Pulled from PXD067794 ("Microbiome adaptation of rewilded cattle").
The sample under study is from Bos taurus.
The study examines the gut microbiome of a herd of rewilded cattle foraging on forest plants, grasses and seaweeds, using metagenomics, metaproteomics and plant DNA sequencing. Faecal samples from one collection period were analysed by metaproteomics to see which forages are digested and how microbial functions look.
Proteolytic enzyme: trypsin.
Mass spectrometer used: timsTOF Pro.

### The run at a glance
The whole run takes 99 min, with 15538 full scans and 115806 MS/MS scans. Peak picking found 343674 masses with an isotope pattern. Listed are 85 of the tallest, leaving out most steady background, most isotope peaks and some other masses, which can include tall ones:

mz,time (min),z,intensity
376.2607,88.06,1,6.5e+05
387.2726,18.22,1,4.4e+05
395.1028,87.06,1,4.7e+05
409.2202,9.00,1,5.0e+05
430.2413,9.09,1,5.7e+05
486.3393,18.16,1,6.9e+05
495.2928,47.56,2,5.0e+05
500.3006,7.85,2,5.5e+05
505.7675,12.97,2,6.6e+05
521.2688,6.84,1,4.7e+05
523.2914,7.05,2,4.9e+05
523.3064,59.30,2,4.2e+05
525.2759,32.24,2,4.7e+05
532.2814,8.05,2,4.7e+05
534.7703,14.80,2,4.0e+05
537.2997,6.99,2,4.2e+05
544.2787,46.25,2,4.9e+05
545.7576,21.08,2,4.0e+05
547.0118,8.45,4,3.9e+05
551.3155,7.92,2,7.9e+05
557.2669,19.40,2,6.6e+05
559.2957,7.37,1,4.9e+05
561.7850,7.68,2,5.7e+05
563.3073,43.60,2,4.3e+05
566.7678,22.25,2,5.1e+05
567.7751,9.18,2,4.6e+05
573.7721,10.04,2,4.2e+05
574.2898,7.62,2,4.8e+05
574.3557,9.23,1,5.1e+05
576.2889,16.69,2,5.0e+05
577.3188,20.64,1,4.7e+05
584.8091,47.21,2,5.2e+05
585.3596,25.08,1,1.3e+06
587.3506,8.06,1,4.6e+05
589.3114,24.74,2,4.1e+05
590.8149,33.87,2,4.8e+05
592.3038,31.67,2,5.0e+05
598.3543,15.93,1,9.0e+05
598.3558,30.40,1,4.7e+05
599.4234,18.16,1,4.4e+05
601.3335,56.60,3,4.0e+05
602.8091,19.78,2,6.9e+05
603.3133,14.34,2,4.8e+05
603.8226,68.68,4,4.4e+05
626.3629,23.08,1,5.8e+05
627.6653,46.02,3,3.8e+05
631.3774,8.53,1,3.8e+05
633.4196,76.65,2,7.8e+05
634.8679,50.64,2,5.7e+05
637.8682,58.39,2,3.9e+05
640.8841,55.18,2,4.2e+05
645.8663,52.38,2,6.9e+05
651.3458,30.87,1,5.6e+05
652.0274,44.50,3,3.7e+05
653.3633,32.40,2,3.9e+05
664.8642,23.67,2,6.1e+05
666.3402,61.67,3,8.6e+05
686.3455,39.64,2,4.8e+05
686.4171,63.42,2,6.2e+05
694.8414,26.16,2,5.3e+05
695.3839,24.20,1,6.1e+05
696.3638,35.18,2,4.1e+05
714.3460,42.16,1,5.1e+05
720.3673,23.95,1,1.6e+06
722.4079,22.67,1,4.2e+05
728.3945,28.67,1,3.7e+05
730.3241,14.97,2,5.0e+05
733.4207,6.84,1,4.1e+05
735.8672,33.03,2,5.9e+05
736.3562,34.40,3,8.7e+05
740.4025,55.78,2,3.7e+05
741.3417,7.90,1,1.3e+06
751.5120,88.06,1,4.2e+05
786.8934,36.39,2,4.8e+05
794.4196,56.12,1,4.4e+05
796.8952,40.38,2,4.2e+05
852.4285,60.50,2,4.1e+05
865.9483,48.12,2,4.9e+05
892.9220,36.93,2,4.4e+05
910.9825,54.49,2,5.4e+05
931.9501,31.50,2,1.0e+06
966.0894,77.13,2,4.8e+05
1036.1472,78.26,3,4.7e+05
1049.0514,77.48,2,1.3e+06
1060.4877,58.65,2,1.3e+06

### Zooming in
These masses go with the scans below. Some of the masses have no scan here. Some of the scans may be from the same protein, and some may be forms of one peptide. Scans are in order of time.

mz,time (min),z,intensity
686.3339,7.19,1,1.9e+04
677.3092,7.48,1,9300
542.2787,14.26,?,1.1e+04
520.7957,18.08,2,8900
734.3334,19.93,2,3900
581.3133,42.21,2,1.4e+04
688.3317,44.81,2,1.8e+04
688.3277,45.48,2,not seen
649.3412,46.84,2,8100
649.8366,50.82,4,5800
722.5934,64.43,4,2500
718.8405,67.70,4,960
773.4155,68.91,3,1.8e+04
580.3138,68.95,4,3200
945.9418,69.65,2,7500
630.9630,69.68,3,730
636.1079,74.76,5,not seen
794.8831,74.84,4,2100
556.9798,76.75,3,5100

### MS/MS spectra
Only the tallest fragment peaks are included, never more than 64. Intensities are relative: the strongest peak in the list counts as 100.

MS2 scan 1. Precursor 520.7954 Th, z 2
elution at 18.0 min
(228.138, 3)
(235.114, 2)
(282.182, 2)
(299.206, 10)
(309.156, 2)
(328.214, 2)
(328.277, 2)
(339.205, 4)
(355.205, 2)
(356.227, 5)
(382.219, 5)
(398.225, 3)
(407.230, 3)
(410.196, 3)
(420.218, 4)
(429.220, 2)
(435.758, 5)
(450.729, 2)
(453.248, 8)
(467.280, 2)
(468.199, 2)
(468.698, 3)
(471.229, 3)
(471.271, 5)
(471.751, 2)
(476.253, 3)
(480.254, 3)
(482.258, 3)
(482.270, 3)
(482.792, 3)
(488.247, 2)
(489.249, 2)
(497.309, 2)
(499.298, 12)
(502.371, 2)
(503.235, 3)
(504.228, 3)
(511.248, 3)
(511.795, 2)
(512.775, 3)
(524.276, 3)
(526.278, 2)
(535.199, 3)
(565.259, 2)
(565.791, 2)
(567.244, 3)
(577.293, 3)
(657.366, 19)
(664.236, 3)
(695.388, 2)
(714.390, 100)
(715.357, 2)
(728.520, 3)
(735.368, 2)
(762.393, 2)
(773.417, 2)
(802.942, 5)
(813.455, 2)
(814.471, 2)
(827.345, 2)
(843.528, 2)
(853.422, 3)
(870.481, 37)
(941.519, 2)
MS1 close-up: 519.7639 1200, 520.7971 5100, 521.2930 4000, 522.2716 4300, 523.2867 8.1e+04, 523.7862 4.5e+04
Sequence: VAGVGSAPQVR, 99%
Labelled peaks: b3 228.14 | y8-H2O^2+ 398.23 | y8^2+ 407.23 | b6-H2O 453.25 | y10^2+ 471.27 | y4-NH3 482.27 | y4 499.30 | prec-H2O^2+ 511.80 | b7-H2O 524.28 | y6 657.37 | y7 714.39 | y8 813.46 | y9 870.48 | y10 941.52

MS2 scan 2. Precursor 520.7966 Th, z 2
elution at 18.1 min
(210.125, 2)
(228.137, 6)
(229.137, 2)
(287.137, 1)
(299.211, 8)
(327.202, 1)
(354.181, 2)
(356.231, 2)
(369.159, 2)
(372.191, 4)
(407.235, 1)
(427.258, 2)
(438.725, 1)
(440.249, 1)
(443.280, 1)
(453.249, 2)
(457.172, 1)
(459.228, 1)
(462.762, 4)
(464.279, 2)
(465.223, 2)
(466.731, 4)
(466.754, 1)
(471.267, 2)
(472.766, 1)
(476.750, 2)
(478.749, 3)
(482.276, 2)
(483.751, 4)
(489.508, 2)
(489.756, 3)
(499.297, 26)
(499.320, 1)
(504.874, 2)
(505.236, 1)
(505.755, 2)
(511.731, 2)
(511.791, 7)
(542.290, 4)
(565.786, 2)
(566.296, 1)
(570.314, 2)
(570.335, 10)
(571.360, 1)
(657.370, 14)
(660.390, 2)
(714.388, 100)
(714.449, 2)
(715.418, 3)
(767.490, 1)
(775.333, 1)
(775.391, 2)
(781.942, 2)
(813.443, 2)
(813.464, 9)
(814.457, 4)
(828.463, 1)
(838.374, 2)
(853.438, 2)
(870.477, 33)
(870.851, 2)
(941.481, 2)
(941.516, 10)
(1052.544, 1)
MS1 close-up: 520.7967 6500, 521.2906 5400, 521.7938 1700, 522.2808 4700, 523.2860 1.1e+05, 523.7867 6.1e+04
The same precursor as scan 1 and at about the same time. Recurring here: scan 1's y4, y6, y7, y8, y8^2+, y9, y10 and y10^2+.
Sequence: VAGVGSAPQVR, 99%
Labelled peaks: b3-H2O 210.13 | b3 228.14 | b4 327.20 | y8^2+ 407.24 | b6-H2O 453.25 | y10^2+ 471.27 | y4-NH3 482.28 | y4 499.30 | prec-H2O^2+ 511.79 | b7 542.29 | y5 570.34 | y6 657.37 | y7 714.39 | y8 813.46 | y9-NH3 853.44 | y9 870.48 | y10 941.52

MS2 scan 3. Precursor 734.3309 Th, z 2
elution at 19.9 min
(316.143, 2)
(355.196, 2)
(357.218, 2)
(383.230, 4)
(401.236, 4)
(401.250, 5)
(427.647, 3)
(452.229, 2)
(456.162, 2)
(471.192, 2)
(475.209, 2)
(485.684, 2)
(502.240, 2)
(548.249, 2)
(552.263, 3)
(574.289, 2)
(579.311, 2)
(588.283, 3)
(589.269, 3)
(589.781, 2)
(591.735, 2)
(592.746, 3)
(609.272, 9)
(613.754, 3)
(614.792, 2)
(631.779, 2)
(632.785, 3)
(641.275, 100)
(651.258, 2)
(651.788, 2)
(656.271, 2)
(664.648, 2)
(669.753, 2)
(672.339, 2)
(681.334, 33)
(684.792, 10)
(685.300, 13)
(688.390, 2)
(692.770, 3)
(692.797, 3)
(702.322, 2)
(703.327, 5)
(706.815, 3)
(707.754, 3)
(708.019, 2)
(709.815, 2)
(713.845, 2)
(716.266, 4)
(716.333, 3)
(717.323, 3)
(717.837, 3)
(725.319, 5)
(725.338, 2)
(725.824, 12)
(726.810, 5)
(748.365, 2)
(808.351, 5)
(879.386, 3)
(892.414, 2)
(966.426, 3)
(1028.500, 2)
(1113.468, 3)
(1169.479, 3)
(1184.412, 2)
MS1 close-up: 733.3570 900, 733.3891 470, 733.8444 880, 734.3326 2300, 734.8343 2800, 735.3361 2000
Sequence: VSPAM(+15.99)SAEDM(+15.99)ELR, 99%
Labelled peaks: b4 355.20 | y8-NH3^2+ 475.21 | b5 502.24 | b6 589.27 | y10^2+ 592.75 | y11^2+ 641.28 | y12^2+ 684.79 | prec-CH4SO^2+ 702.32 | prec-H2O^2+ 725.32 | prec-NH3^2+ 725.82 | y6 808.35 | y7 879.39 | y8 966.43 | y9 1113.47

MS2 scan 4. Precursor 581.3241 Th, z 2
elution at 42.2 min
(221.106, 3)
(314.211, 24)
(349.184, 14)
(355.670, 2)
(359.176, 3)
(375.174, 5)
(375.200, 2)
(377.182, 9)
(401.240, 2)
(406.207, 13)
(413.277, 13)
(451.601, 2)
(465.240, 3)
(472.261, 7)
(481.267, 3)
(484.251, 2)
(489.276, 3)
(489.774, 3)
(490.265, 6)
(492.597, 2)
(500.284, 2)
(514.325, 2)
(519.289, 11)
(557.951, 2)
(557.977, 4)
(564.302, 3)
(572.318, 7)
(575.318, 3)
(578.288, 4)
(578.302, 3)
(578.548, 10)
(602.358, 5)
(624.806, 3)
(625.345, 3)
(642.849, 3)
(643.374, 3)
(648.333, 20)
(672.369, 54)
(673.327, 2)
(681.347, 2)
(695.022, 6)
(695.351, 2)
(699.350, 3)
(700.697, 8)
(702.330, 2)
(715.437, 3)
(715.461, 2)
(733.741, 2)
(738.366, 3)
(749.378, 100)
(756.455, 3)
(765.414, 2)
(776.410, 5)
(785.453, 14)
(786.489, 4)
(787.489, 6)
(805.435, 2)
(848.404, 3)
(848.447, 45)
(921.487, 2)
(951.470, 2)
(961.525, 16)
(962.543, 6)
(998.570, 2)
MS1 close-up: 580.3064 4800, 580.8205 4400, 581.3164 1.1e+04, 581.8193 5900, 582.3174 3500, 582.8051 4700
Sequence: SLLVTELGSSR, 99%
Labelled peaks: b3 314.21 | y3 349.18 | y7^2+ 375.20 | y4 406.21 | b4 413.28 | y9-H2O^2+ 472.26 | y9^2+ 481.27 | b5 514.33 | y5 519.29 | prec-H2O^2+ 572.32 | b6-H2O 625.35 | b6 643.37 | y6 648.33 | y7 749.38 | b7 756.46 | y8 848.45 | y9 961.53

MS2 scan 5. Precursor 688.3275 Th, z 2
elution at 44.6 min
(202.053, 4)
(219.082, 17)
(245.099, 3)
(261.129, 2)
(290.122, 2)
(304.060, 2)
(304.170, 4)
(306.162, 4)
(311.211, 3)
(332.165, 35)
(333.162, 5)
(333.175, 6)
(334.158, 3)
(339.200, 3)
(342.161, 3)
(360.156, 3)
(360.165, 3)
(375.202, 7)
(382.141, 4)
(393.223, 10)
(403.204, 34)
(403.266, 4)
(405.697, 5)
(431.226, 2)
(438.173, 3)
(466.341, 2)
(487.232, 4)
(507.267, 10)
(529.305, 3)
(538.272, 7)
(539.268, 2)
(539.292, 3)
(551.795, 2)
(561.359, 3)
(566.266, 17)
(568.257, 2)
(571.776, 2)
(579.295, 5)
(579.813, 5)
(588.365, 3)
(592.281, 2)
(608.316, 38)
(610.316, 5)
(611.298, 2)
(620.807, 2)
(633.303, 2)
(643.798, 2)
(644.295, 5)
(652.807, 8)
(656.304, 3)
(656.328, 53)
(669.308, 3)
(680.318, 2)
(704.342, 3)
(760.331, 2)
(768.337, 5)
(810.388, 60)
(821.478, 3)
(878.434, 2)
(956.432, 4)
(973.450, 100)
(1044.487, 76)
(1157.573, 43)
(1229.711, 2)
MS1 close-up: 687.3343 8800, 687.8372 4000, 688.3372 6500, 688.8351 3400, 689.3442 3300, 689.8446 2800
Sequence: AM(+15.99)IAYW(+15.99)TNFAR, 90%
Labelled peaks: b2 219.08 | a3 304.17 | b3 332.17 | b4-CH4SO 339.20 | y3 393.22 | b4 403.20 | y6^2+ 405.70 | y7^2+ 487.23 | y4 507.27 | a5 538.27 | b5 566.27 | y9^2+ 579.30 | y5 608.32 | y10-CH4SO^2+ 620.81 | y10-H2O^2+ 643.80 | y10-NH3^2+ 644.30 | y10^2+ 652.81 | prec-CH4SO^2+ 656.33 | b6-CH4SO 704.34 | b6 768.34 | y6 810.39 | y7-NH3 956.43 | y7 973.45 | y8 1044.49 | y9 1157.57

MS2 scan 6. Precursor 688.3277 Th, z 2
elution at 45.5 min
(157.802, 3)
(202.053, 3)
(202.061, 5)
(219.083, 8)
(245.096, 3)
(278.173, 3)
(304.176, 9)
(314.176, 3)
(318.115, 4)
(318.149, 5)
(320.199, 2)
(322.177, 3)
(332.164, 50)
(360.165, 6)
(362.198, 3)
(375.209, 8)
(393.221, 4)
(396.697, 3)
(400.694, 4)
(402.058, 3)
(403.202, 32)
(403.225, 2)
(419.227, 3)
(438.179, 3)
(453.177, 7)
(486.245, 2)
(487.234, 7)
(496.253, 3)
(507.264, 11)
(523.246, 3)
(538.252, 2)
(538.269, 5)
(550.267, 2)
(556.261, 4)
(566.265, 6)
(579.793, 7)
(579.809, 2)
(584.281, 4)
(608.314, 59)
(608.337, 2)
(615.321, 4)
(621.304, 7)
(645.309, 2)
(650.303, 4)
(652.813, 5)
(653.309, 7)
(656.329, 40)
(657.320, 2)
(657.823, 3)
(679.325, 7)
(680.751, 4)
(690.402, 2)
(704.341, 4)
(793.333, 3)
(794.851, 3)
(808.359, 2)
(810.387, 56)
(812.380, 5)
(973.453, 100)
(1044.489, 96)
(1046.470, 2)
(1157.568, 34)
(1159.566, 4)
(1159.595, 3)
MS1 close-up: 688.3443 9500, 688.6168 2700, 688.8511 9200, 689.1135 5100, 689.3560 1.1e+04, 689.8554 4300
The same precursor as scan 5. Shared peaks include scan 5's y4, y5, y6, y7, y7^2+, y8, y9 and y10^2+.
Sequence: AM(+15.99)IAYW(+15.99)TNFAR, 90%
Labelled peaks: b2 219.08 | b3 332.16 | a4 375.21 | y3 393.22 | y6-H2O^2+ 396.70 | b4 403.20 | y7^2+ 487.23 | y4 507.26 | a5 538.27 | internal-IAYW(+15.99) 550.27 | b5 566.27 | y5 608.31 | y10^2+ 652.81 | y10^2+ iso1 653.31 | prec-CH4SO^2+ 656.33 | prec-H2O^2+ 679.33 | b6-CH4SO 704.34 | y6 810.39 | y7 973.45 | y8 1044.49 | y9 1157.57

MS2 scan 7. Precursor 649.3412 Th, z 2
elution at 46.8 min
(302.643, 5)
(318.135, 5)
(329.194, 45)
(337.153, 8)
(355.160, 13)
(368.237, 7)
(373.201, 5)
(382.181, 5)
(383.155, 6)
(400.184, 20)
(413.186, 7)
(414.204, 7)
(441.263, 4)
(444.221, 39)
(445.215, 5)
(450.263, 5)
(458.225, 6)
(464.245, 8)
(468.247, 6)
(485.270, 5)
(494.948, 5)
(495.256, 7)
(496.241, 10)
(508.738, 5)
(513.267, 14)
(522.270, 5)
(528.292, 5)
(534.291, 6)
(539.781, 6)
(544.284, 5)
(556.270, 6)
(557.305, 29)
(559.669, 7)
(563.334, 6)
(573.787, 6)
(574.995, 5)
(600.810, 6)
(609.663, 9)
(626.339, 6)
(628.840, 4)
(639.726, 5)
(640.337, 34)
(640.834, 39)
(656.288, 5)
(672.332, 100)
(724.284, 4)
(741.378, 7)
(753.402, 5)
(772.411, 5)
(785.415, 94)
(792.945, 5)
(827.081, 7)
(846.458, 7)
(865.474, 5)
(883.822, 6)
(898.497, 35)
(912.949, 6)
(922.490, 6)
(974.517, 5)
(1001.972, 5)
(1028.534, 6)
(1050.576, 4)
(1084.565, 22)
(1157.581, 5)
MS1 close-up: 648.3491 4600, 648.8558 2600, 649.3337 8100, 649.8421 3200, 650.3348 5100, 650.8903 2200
Sequence: VNGELLDLDPGR, 99%
Labelled peaks: y3 329.19 | b4-NH3 383.16 | b4 400.18 | y4 444.22 | a5 485.27 | b5-H2O 495.26 | b5-NH3 496.24 | b5 513.27 | y5 557.31 | prec-H2O^2+ 640.34 | prec-NH3^2+ 640.83 | y6 672.33 | b7 741.38 | y7 785.42 | y8 898.50 | y10 1084.57

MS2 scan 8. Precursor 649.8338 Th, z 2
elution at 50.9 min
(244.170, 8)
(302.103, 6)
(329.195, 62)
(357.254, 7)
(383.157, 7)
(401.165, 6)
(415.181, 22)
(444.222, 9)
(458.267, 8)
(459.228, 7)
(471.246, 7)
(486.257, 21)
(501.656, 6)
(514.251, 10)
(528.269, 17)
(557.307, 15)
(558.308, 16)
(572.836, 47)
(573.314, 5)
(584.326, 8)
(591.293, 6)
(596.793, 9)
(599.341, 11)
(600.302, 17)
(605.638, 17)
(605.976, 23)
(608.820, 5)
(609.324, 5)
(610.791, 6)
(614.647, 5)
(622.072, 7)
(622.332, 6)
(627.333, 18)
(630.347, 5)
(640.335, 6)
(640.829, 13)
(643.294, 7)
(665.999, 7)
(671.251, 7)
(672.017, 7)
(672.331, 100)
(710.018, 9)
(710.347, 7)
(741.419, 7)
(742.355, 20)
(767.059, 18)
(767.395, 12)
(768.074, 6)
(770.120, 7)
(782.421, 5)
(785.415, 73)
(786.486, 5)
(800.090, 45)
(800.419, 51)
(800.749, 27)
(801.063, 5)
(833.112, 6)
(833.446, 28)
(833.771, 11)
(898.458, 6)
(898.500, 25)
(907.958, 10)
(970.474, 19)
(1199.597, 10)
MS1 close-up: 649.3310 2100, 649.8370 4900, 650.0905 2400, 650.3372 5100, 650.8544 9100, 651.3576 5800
Against scan 7, the neutral mass is about 0.99 Da heavier. Recurring here: scan 7's y3, y4, y5, y6, y7 and y8. Shifted by that mass: scan 7's b4 to 401.17, b5 to 514.25, b7 to 742.36.
Sequence: VN(+0.98)GELLDLDPGR, 98%
Labelled peaks: y3 329.20 | b4-H2O 383.16 | b4 401.17 | internal-N(+0.98)GEL 415.18 | y4 444.22 | internal-ELLD 471.25 | a5 486.26 | b5 514.25 | y5 557.31 | y11-H2O^2+ 591.29 | a6 599.34 | y11^2+ 600.30 | b6-H2O 609.32 | b6 627.33 | prec-H2O^2+ 640.83 | y6 672.33 | b7 742.36 | y7-H2O 767.40 | y7 785.42 | y8 898.50 | b9 970.47 | y11 1199.60

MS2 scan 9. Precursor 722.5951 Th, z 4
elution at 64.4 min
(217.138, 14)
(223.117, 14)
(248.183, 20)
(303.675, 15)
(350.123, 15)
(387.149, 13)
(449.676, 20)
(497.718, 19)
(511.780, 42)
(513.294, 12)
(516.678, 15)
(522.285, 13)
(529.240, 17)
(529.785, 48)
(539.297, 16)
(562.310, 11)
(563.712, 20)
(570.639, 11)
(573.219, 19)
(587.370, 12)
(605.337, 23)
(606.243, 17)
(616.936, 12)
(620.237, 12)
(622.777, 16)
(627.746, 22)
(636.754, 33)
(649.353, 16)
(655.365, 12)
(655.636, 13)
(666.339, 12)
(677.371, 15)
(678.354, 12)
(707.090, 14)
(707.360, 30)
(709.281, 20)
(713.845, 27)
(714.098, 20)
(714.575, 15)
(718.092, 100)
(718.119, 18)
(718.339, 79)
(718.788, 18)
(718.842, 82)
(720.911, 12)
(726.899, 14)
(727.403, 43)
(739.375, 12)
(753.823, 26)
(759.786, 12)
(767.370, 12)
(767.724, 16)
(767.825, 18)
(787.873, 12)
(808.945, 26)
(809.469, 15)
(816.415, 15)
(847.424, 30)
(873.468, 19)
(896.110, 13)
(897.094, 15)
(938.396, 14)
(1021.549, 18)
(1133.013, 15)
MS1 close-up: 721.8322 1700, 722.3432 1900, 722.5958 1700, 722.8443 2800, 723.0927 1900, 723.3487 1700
Sequence: no peptide assigned

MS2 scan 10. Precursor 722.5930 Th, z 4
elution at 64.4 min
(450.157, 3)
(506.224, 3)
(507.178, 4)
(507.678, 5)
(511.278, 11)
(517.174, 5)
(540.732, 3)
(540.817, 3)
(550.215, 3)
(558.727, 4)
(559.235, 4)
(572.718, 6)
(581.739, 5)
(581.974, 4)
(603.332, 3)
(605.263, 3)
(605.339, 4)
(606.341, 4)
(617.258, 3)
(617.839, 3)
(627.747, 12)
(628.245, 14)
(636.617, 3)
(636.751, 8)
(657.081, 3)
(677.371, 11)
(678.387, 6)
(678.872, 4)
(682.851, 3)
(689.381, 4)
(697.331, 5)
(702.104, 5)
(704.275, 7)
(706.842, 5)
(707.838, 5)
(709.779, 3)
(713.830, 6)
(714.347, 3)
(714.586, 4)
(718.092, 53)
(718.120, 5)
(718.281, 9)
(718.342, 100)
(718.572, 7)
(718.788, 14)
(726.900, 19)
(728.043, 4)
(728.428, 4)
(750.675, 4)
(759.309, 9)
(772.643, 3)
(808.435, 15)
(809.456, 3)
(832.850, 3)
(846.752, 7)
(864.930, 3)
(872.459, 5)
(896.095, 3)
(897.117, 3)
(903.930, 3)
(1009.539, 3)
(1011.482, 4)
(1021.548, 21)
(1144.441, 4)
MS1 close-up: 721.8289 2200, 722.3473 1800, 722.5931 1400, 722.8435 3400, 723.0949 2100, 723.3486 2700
Sequence: WM(+31.99)GADHADDLQYVFGKPFATPLGYR, 20% / W(+31.99)MGADHADDLQYVFGKPFATPLGYR, 15%
Labelled peaks, assuming the first: b9-H2O^2+ 507.18 | b9-H2O^2+ iso1 507.68 | y9^2+ 511.28 | b10^2+ 572.72 | y15^3+ 581.97 | y5 605.34 | b11-H2O^2+ 627.75 | b11-NH3^2+ 628.25 | b11^2+ 636.75 | y12^2+ 677.37 | b12-NH3^2+ 709.78 | prec-H2O^4+ 718.09 | b12^2+ 718.28 | prec-NH3^4+ 718.34 | b12^2+ iso1 718.79 | y13^2+ 726.90 | b13-NH3^2+ 759.31 | y14^2+ 808.44 | b14-NH3^2+ 832.85 | y23^3+ 846.75 | y15^2+ 872.46 | y9 1021.55 | b10 1144.44

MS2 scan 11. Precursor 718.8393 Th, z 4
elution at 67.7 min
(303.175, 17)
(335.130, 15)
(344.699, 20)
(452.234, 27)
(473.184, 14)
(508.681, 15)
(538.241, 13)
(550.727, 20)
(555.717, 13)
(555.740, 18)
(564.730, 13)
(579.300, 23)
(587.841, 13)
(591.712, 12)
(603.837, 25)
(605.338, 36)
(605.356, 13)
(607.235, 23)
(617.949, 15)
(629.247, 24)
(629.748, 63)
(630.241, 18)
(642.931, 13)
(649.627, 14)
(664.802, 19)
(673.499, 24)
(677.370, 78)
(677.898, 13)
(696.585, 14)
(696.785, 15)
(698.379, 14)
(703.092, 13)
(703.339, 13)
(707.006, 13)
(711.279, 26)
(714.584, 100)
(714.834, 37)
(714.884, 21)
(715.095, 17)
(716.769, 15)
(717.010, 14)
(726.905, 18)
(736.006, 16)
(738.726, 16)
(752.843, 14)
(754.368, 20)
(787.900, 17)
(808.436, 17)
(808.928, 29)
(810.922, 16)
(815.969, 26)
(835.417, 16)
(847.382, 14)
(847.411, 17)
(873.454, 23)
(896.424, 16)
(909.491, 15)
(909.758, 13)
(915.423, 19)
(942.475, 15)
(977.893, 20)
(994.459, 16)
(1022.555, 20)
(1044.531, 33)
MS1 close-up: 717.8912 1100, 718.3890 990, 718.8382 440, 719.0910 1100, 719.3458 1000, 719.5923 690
Sequence: WM(+15.99)GADHADDLQ(+0.98)YVFGKPFATPLGYR, 40% / W(+15.99)MGADHADDLQ(+0.98)YVFGKPFATPLGYR, 30%
Labelled peaks, assuming the first: y5^2+ 303.18 | b10-H2O^2+ 555.72 | b10^2+ 564.73 | y11^2+ 603.84 | y5 605.34 | b11^2+ 629.25 | y12^2+ 677.37 | prec-NH3^4+ 714.58 | prec-NH3^4+ iso1 714.83 | y13^2+ 726.91 | y14^2+ 808.44 | y18^2+ 1044.53

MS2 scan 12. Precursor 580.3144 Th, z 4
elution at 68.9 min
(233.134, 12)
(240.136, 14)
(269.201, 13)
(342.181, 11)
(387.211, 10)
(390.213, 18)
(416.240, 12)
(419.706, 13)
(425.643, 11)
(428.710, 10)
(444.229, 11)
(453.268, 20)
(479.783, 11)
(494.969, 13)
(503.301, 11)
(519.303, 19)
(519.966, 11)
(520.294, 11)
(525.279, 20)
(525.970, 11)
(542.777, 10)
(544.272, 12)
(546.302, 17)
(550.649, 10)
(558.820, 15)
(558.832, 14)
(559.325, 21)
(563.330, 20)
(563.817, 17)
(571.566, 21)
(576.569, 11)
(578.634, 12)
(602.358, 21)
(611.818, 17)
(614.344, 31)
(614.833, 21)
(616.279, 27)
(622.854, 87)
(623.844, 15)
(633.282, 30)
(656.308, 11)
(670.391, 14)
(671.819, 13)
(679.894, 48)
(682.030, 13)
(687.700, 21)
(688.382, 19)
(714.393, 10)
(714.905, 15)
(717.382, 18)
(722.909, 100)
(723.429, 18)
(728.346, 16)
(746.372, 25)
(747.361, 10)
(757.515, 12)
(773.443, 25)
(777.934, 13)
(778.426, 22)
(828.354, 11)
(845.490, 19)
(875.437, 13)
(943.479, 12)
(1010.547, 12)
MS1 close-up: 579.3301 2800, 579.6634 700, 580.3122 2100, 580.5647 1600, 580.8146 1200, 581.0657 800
Sequence: EKPYDLQSLQSALKDVITNR, 99%
Labelled peaks: b2-H2O 240.14 | y3 390.21 | b7-H2O^2+ 428.71 | y12^3+ 453.27 | y8^2+ 479.78 | y4 503.30 | y10^2+ 558.82 | y10^2+ iso1 559.33 | y5 602.36 | y11-NH3^2+ 614.34 | y11^2+ 622.85 | b5 633.28 | y12-H2O^2+ 670.39 | y18^3+ 687.70 | y13-NH3^2+ 714.39 | y6 717.38 | y13^2+ 722.91 | b6 746.37 | y14-H2O^2+ 777.93 | y14-NH3^2+ 778.43 | y7 845.49

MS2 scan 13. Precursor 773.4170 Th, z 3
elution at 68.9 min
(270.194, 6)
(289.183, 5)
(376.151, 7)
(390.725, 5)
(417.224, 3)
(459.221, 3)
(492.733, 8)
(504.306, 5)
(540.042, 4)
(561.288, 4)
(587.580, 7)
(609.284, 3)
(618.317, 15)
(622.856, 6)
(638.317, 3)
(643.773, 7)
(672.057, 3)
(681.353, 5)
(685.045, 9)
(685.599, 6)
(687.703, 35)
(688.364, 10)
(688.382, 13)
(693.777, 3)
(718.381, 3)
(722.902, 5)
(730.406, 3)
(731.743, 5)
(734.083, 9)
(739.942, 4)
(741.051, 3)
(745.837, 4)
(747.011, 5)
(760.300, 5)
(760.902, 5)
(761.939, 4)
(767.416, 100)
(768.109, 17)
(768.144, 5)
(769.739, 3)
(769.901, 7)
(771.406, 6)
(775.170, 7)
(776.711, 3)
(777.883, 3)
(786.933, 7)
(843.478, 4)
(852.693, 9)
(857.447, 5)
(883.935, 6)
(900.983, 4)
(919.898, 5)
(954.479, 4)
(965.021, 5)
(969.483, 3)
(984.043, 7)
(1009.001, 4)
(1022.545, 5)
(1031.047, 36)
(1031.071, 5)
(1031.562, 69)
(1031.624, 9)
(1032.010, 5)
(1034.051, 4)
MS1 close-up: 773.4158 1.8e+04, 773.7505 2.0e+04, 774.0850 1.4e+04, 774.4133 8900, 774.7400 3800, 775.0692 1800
Same neutral mass as scan 12, in a different charge state and at about the same time. Recurring here: that scan's y11^2+, y13^2+ and y18^3+.
Sequence: EKPYDLQSLQSALKDVITNR, 90%
Labelled peaks: internal-PYD 376.15 | y11^2+ 622.86 | y18^3+ 687.70 | y13^2+ 722.90 | prec-H2O^3+ 767.42 | y14^2+ 786.93 | y15^2+ 843.48 | y16^2+ 900.98 | b17^2+ 965.02 | y18-NH3^2+ 1022.55 | y18^2+ 1031.05

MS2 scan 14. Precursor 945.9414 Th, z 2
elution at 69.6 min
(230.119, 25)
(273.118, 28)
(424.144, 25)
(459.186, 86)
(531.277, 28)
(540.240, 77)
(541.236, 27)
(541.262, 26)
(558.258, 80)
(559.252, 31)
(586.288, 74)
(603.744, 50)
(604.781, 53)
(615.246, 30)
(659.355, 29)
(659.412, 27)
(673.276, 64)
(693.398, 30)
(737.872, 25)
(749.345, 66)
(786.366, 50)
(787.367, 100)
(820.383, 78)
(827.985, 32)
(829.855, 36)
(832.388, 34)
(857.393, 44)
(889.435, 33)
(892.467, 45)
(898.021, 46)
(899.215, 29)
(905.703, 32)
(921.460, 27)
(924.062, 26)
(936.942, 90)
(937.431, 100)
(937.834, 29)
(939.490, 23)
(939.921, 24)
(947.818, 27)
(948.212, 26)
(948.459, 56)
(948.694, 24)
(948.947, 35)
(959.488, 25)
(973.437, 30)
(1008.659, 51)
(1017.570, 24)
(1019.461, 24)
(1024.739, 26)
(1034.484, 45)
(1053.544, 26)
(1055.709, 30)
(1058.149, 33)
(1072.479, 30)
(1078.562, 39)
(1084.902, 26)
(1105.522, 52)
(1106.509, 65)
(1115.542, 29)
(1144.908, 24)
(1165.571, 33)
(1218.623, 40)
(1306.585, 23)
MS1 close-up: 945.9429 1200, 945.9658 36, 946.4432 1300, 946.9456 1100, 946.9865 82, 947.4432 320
Sequence: TQNDVDIADVAYYFEK, 99%
Labelled peaks: b4 459.19 | b5-H2O 540.24 | b5-NH3 541.24 | b5 558.26 | y4 586.29 | b6 673.28 | y5 749.35 | b7 786.37 | y6 820.38 | b8 857.39 | prec-H2O^2+ 936.94 | prec-NH3^2+ 937.43 | y8 1034.48 | y9 1105.52 | y10 1218.62

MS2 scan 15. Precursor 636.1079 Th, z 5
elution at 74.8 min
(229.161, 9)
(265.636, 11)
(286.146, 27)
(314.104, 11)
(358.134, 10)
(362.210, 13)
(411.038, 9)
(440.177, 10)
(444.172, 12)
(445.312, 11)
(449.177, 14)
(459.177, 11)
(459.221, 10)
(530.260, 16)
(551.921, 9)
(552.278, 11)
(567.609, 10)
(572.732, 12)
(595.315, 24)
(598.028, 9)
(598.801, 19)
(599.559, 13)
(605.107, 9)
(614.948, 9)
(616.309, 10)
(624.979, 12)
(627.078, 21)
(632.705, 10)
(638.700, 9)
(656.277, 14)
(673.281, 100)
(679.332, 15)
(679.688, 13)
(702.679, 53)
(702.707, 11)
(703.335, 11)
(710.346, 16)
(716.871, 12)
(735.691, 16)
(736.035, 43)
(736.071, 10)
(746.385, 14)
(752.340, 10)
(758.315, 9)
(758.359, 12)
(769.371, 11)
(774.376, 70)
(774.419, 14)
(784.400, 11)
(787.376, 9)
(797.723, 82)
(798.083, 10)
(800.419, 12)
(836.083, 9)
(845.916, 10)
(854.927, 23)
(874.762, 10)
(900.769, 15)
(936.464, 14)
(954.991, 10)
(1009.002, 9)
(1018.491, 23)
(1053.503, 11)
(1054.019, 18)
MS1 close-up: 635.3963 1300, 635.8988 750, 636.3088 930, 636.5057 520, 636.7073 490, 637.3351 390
Sequence: TQNDVDIADVAYYFEKDVKDESLFHSK, 90%
Labelled peaks: internal-QND 358.13 | internal-NDVD 444.17 | b4 459.18 | y10^2+ 595.32 | prec-NH3^5+ 632.71 | b6 673.28 | y17^3+ 702.68 | y12^2+ 716.87 | y18^3+ 735.69 | y20^3+ 797.72 | y14-H2O^2+ 845.92 | y14^2+ 854.93 | y15^2+ 936.46 | y16-H2O^2+ 1009.00 | y17^2+ 1053.50

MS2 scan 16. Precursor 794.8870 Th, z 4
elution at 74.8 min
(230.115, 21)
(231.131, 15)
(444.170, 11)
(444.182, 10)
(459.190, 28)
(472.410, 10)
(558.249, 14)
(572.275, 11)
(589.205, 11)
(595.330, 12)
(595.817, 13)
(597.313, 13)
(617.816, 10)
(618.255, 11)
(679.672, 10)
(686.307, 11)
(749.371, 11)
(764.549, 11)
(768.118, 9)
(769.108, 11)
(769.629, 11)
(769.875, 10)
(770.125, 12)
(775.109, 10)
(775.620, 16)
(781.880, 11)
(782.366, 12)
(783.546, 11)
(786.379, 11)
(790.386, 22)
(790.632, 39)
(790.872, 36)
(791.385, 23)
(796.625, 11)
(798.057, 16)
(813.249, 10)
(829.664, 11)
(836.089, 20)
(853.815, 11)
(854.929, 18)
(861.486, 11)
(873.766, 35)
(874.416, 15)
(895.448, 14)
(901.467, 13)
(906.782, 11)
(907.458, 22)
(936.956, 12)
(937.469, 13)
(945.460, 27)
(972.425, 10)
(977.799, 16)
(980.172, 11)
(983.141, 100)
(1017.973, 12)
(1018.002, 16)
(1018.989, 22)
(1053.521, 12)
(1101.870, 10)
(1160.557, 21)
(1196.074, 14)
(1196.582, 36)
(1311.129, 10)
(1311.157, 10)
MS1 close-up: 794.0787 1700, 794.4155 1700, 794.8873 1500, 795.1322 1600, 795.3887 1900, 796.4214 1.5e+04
Sequence: TQNDVDIADVAYYFEKDVKDESLFHSK, 90%
Labelled peaks: b2 230.12 | b4 459.19 | b5 558.25 | prec-H2O^4+ 790.39 | prec-NH3^4+ 790.63 | y14^2+ 854.93 | y22^3+ 873.77 | y23^3+ 906.78 | b9 972.43 | y25^3+ 983.14 | y16^2+ 1018.00 | y17^2+ 1053.52 | y19^2+ 1160.56 | y20^2+ 1196.07 | y20^2+ iso1 1196.58

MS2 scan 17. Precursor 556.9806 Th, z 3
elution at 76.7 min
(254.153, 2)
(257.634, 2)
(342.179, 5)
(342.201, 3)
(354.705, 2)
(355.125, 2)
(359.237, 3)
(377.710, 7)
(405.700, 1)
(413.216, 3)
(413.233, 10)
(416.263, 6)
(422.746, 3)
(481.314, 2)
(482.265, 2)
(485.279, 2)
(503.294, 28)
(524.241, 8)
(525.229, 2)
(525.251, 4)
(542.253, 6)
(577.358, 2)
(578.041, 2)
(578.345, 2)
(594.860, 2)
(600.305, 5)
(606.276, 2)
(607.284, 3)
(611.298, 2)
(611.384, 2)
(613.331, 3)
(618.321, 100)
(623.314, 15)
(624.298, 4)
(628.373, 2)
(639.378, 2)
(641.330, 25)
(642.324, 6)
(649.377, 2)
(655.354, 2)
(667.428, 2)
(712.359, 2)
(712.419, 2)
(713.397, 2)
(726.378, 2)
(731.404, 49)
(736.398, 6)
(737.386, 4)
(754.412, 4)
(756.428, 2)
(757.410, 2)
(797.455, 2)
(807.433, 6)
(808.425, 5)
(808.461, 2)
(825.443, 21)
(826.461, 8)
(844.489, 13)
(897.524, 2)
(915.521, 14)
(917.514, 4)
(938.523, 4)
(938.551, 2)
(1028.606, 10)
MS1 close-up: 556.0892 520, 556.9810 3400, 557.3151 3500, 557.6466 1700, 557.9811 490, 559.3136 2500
Sequence: (+27.99)-TPETVRIILSNIER, 15% / T(+27.99)PETVRIILSNIER, 10% / TPET(+27.99)VRIILSNIER, 10%
Labelled peaks, assuming the first: y4-NH3^2+ 257.63 | b7^2+ 413.23 | y7^2+ 422.75 | y5-H2O 600.31 | y5 618.32 | b6 712.36 | y6-H2O 713.40 | y6 731.40 | a7 797.46 | b7-H2O 807.43 | b7-NH3 808.43 | b7 825.44 | y7 844.49 | b8 938.52

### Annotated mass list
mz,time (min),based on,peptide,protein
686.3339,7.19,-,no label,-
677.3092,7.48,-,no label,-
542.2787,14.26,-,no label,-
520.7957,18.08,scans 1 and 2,VAGVGSAPQVR,Butyrophilin-like protein 1 (G3N1U8)
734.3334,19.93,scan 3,VSPAM(+15.99)SAEDM(+15.99)ELR,Butyrophilin-like protein 1 (G3N1U8)
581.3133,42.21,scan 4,SLLVTELGSSR,IMPA1
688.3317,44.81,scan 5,AM(+15.99)IAYW(+15.99)TNFAR,CEL
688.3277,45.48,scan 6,AM(+15.99)IAYW(+15.99)TNFAR,CEL
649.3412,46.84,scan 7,VNGELLDLDPGR,EPCAM
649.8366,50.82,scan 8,VN(+0.98)GELLDLDPGR,EPCAM
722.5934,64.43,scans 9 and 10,WM(+31.99)GADHADDLQYVFGKPFATPLGYR (only a guess),"CEL, if the peptide is right"
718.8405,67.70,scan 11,WM(+15.99)GADHADDLQ(+0.98)YVFGKPFATPLGYR (only a guess),"CEL, if the peptide is right"
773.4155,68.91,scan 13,EKPYDLQSLQSALKDVITNR,EPCAM
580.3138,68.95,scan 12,EKPYDLQSLQSALKDVITNR,EPCAM
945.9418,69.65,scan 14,TQNDVDIADVAYYFEK,EPCAM
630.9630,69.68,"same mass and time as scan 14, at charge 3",TQNDVDIADVAYYFEK,EPCAM
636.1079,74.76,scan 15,TQNDVDIADVAYYFEKDVKDESLFHSK,EPCAM
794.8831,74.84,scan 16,TQNDVDIADVAYYFEKDVKDESLFHSK,EPCAM
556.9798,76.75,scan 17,(+27.99)-TPETVRIILSNIER (only a guess),"IMPA1, if the peptide is right"

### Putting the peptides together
- Scans 1, 2 and 3: 2 peptides of Butyrophilin-like protein 1 (LOC786065, G3N1U8). These scans cover residues 54-66 and 143-153 of its 562 residues.
- Scans 7, 8, 12, 13, 14, 15 and 16: 4 peptides of Epithelial cell adhesion molecule (EPCAM, Q3T0L5). These scans cover residues 154-173, 203-229 and 235-246 of its 314 residues.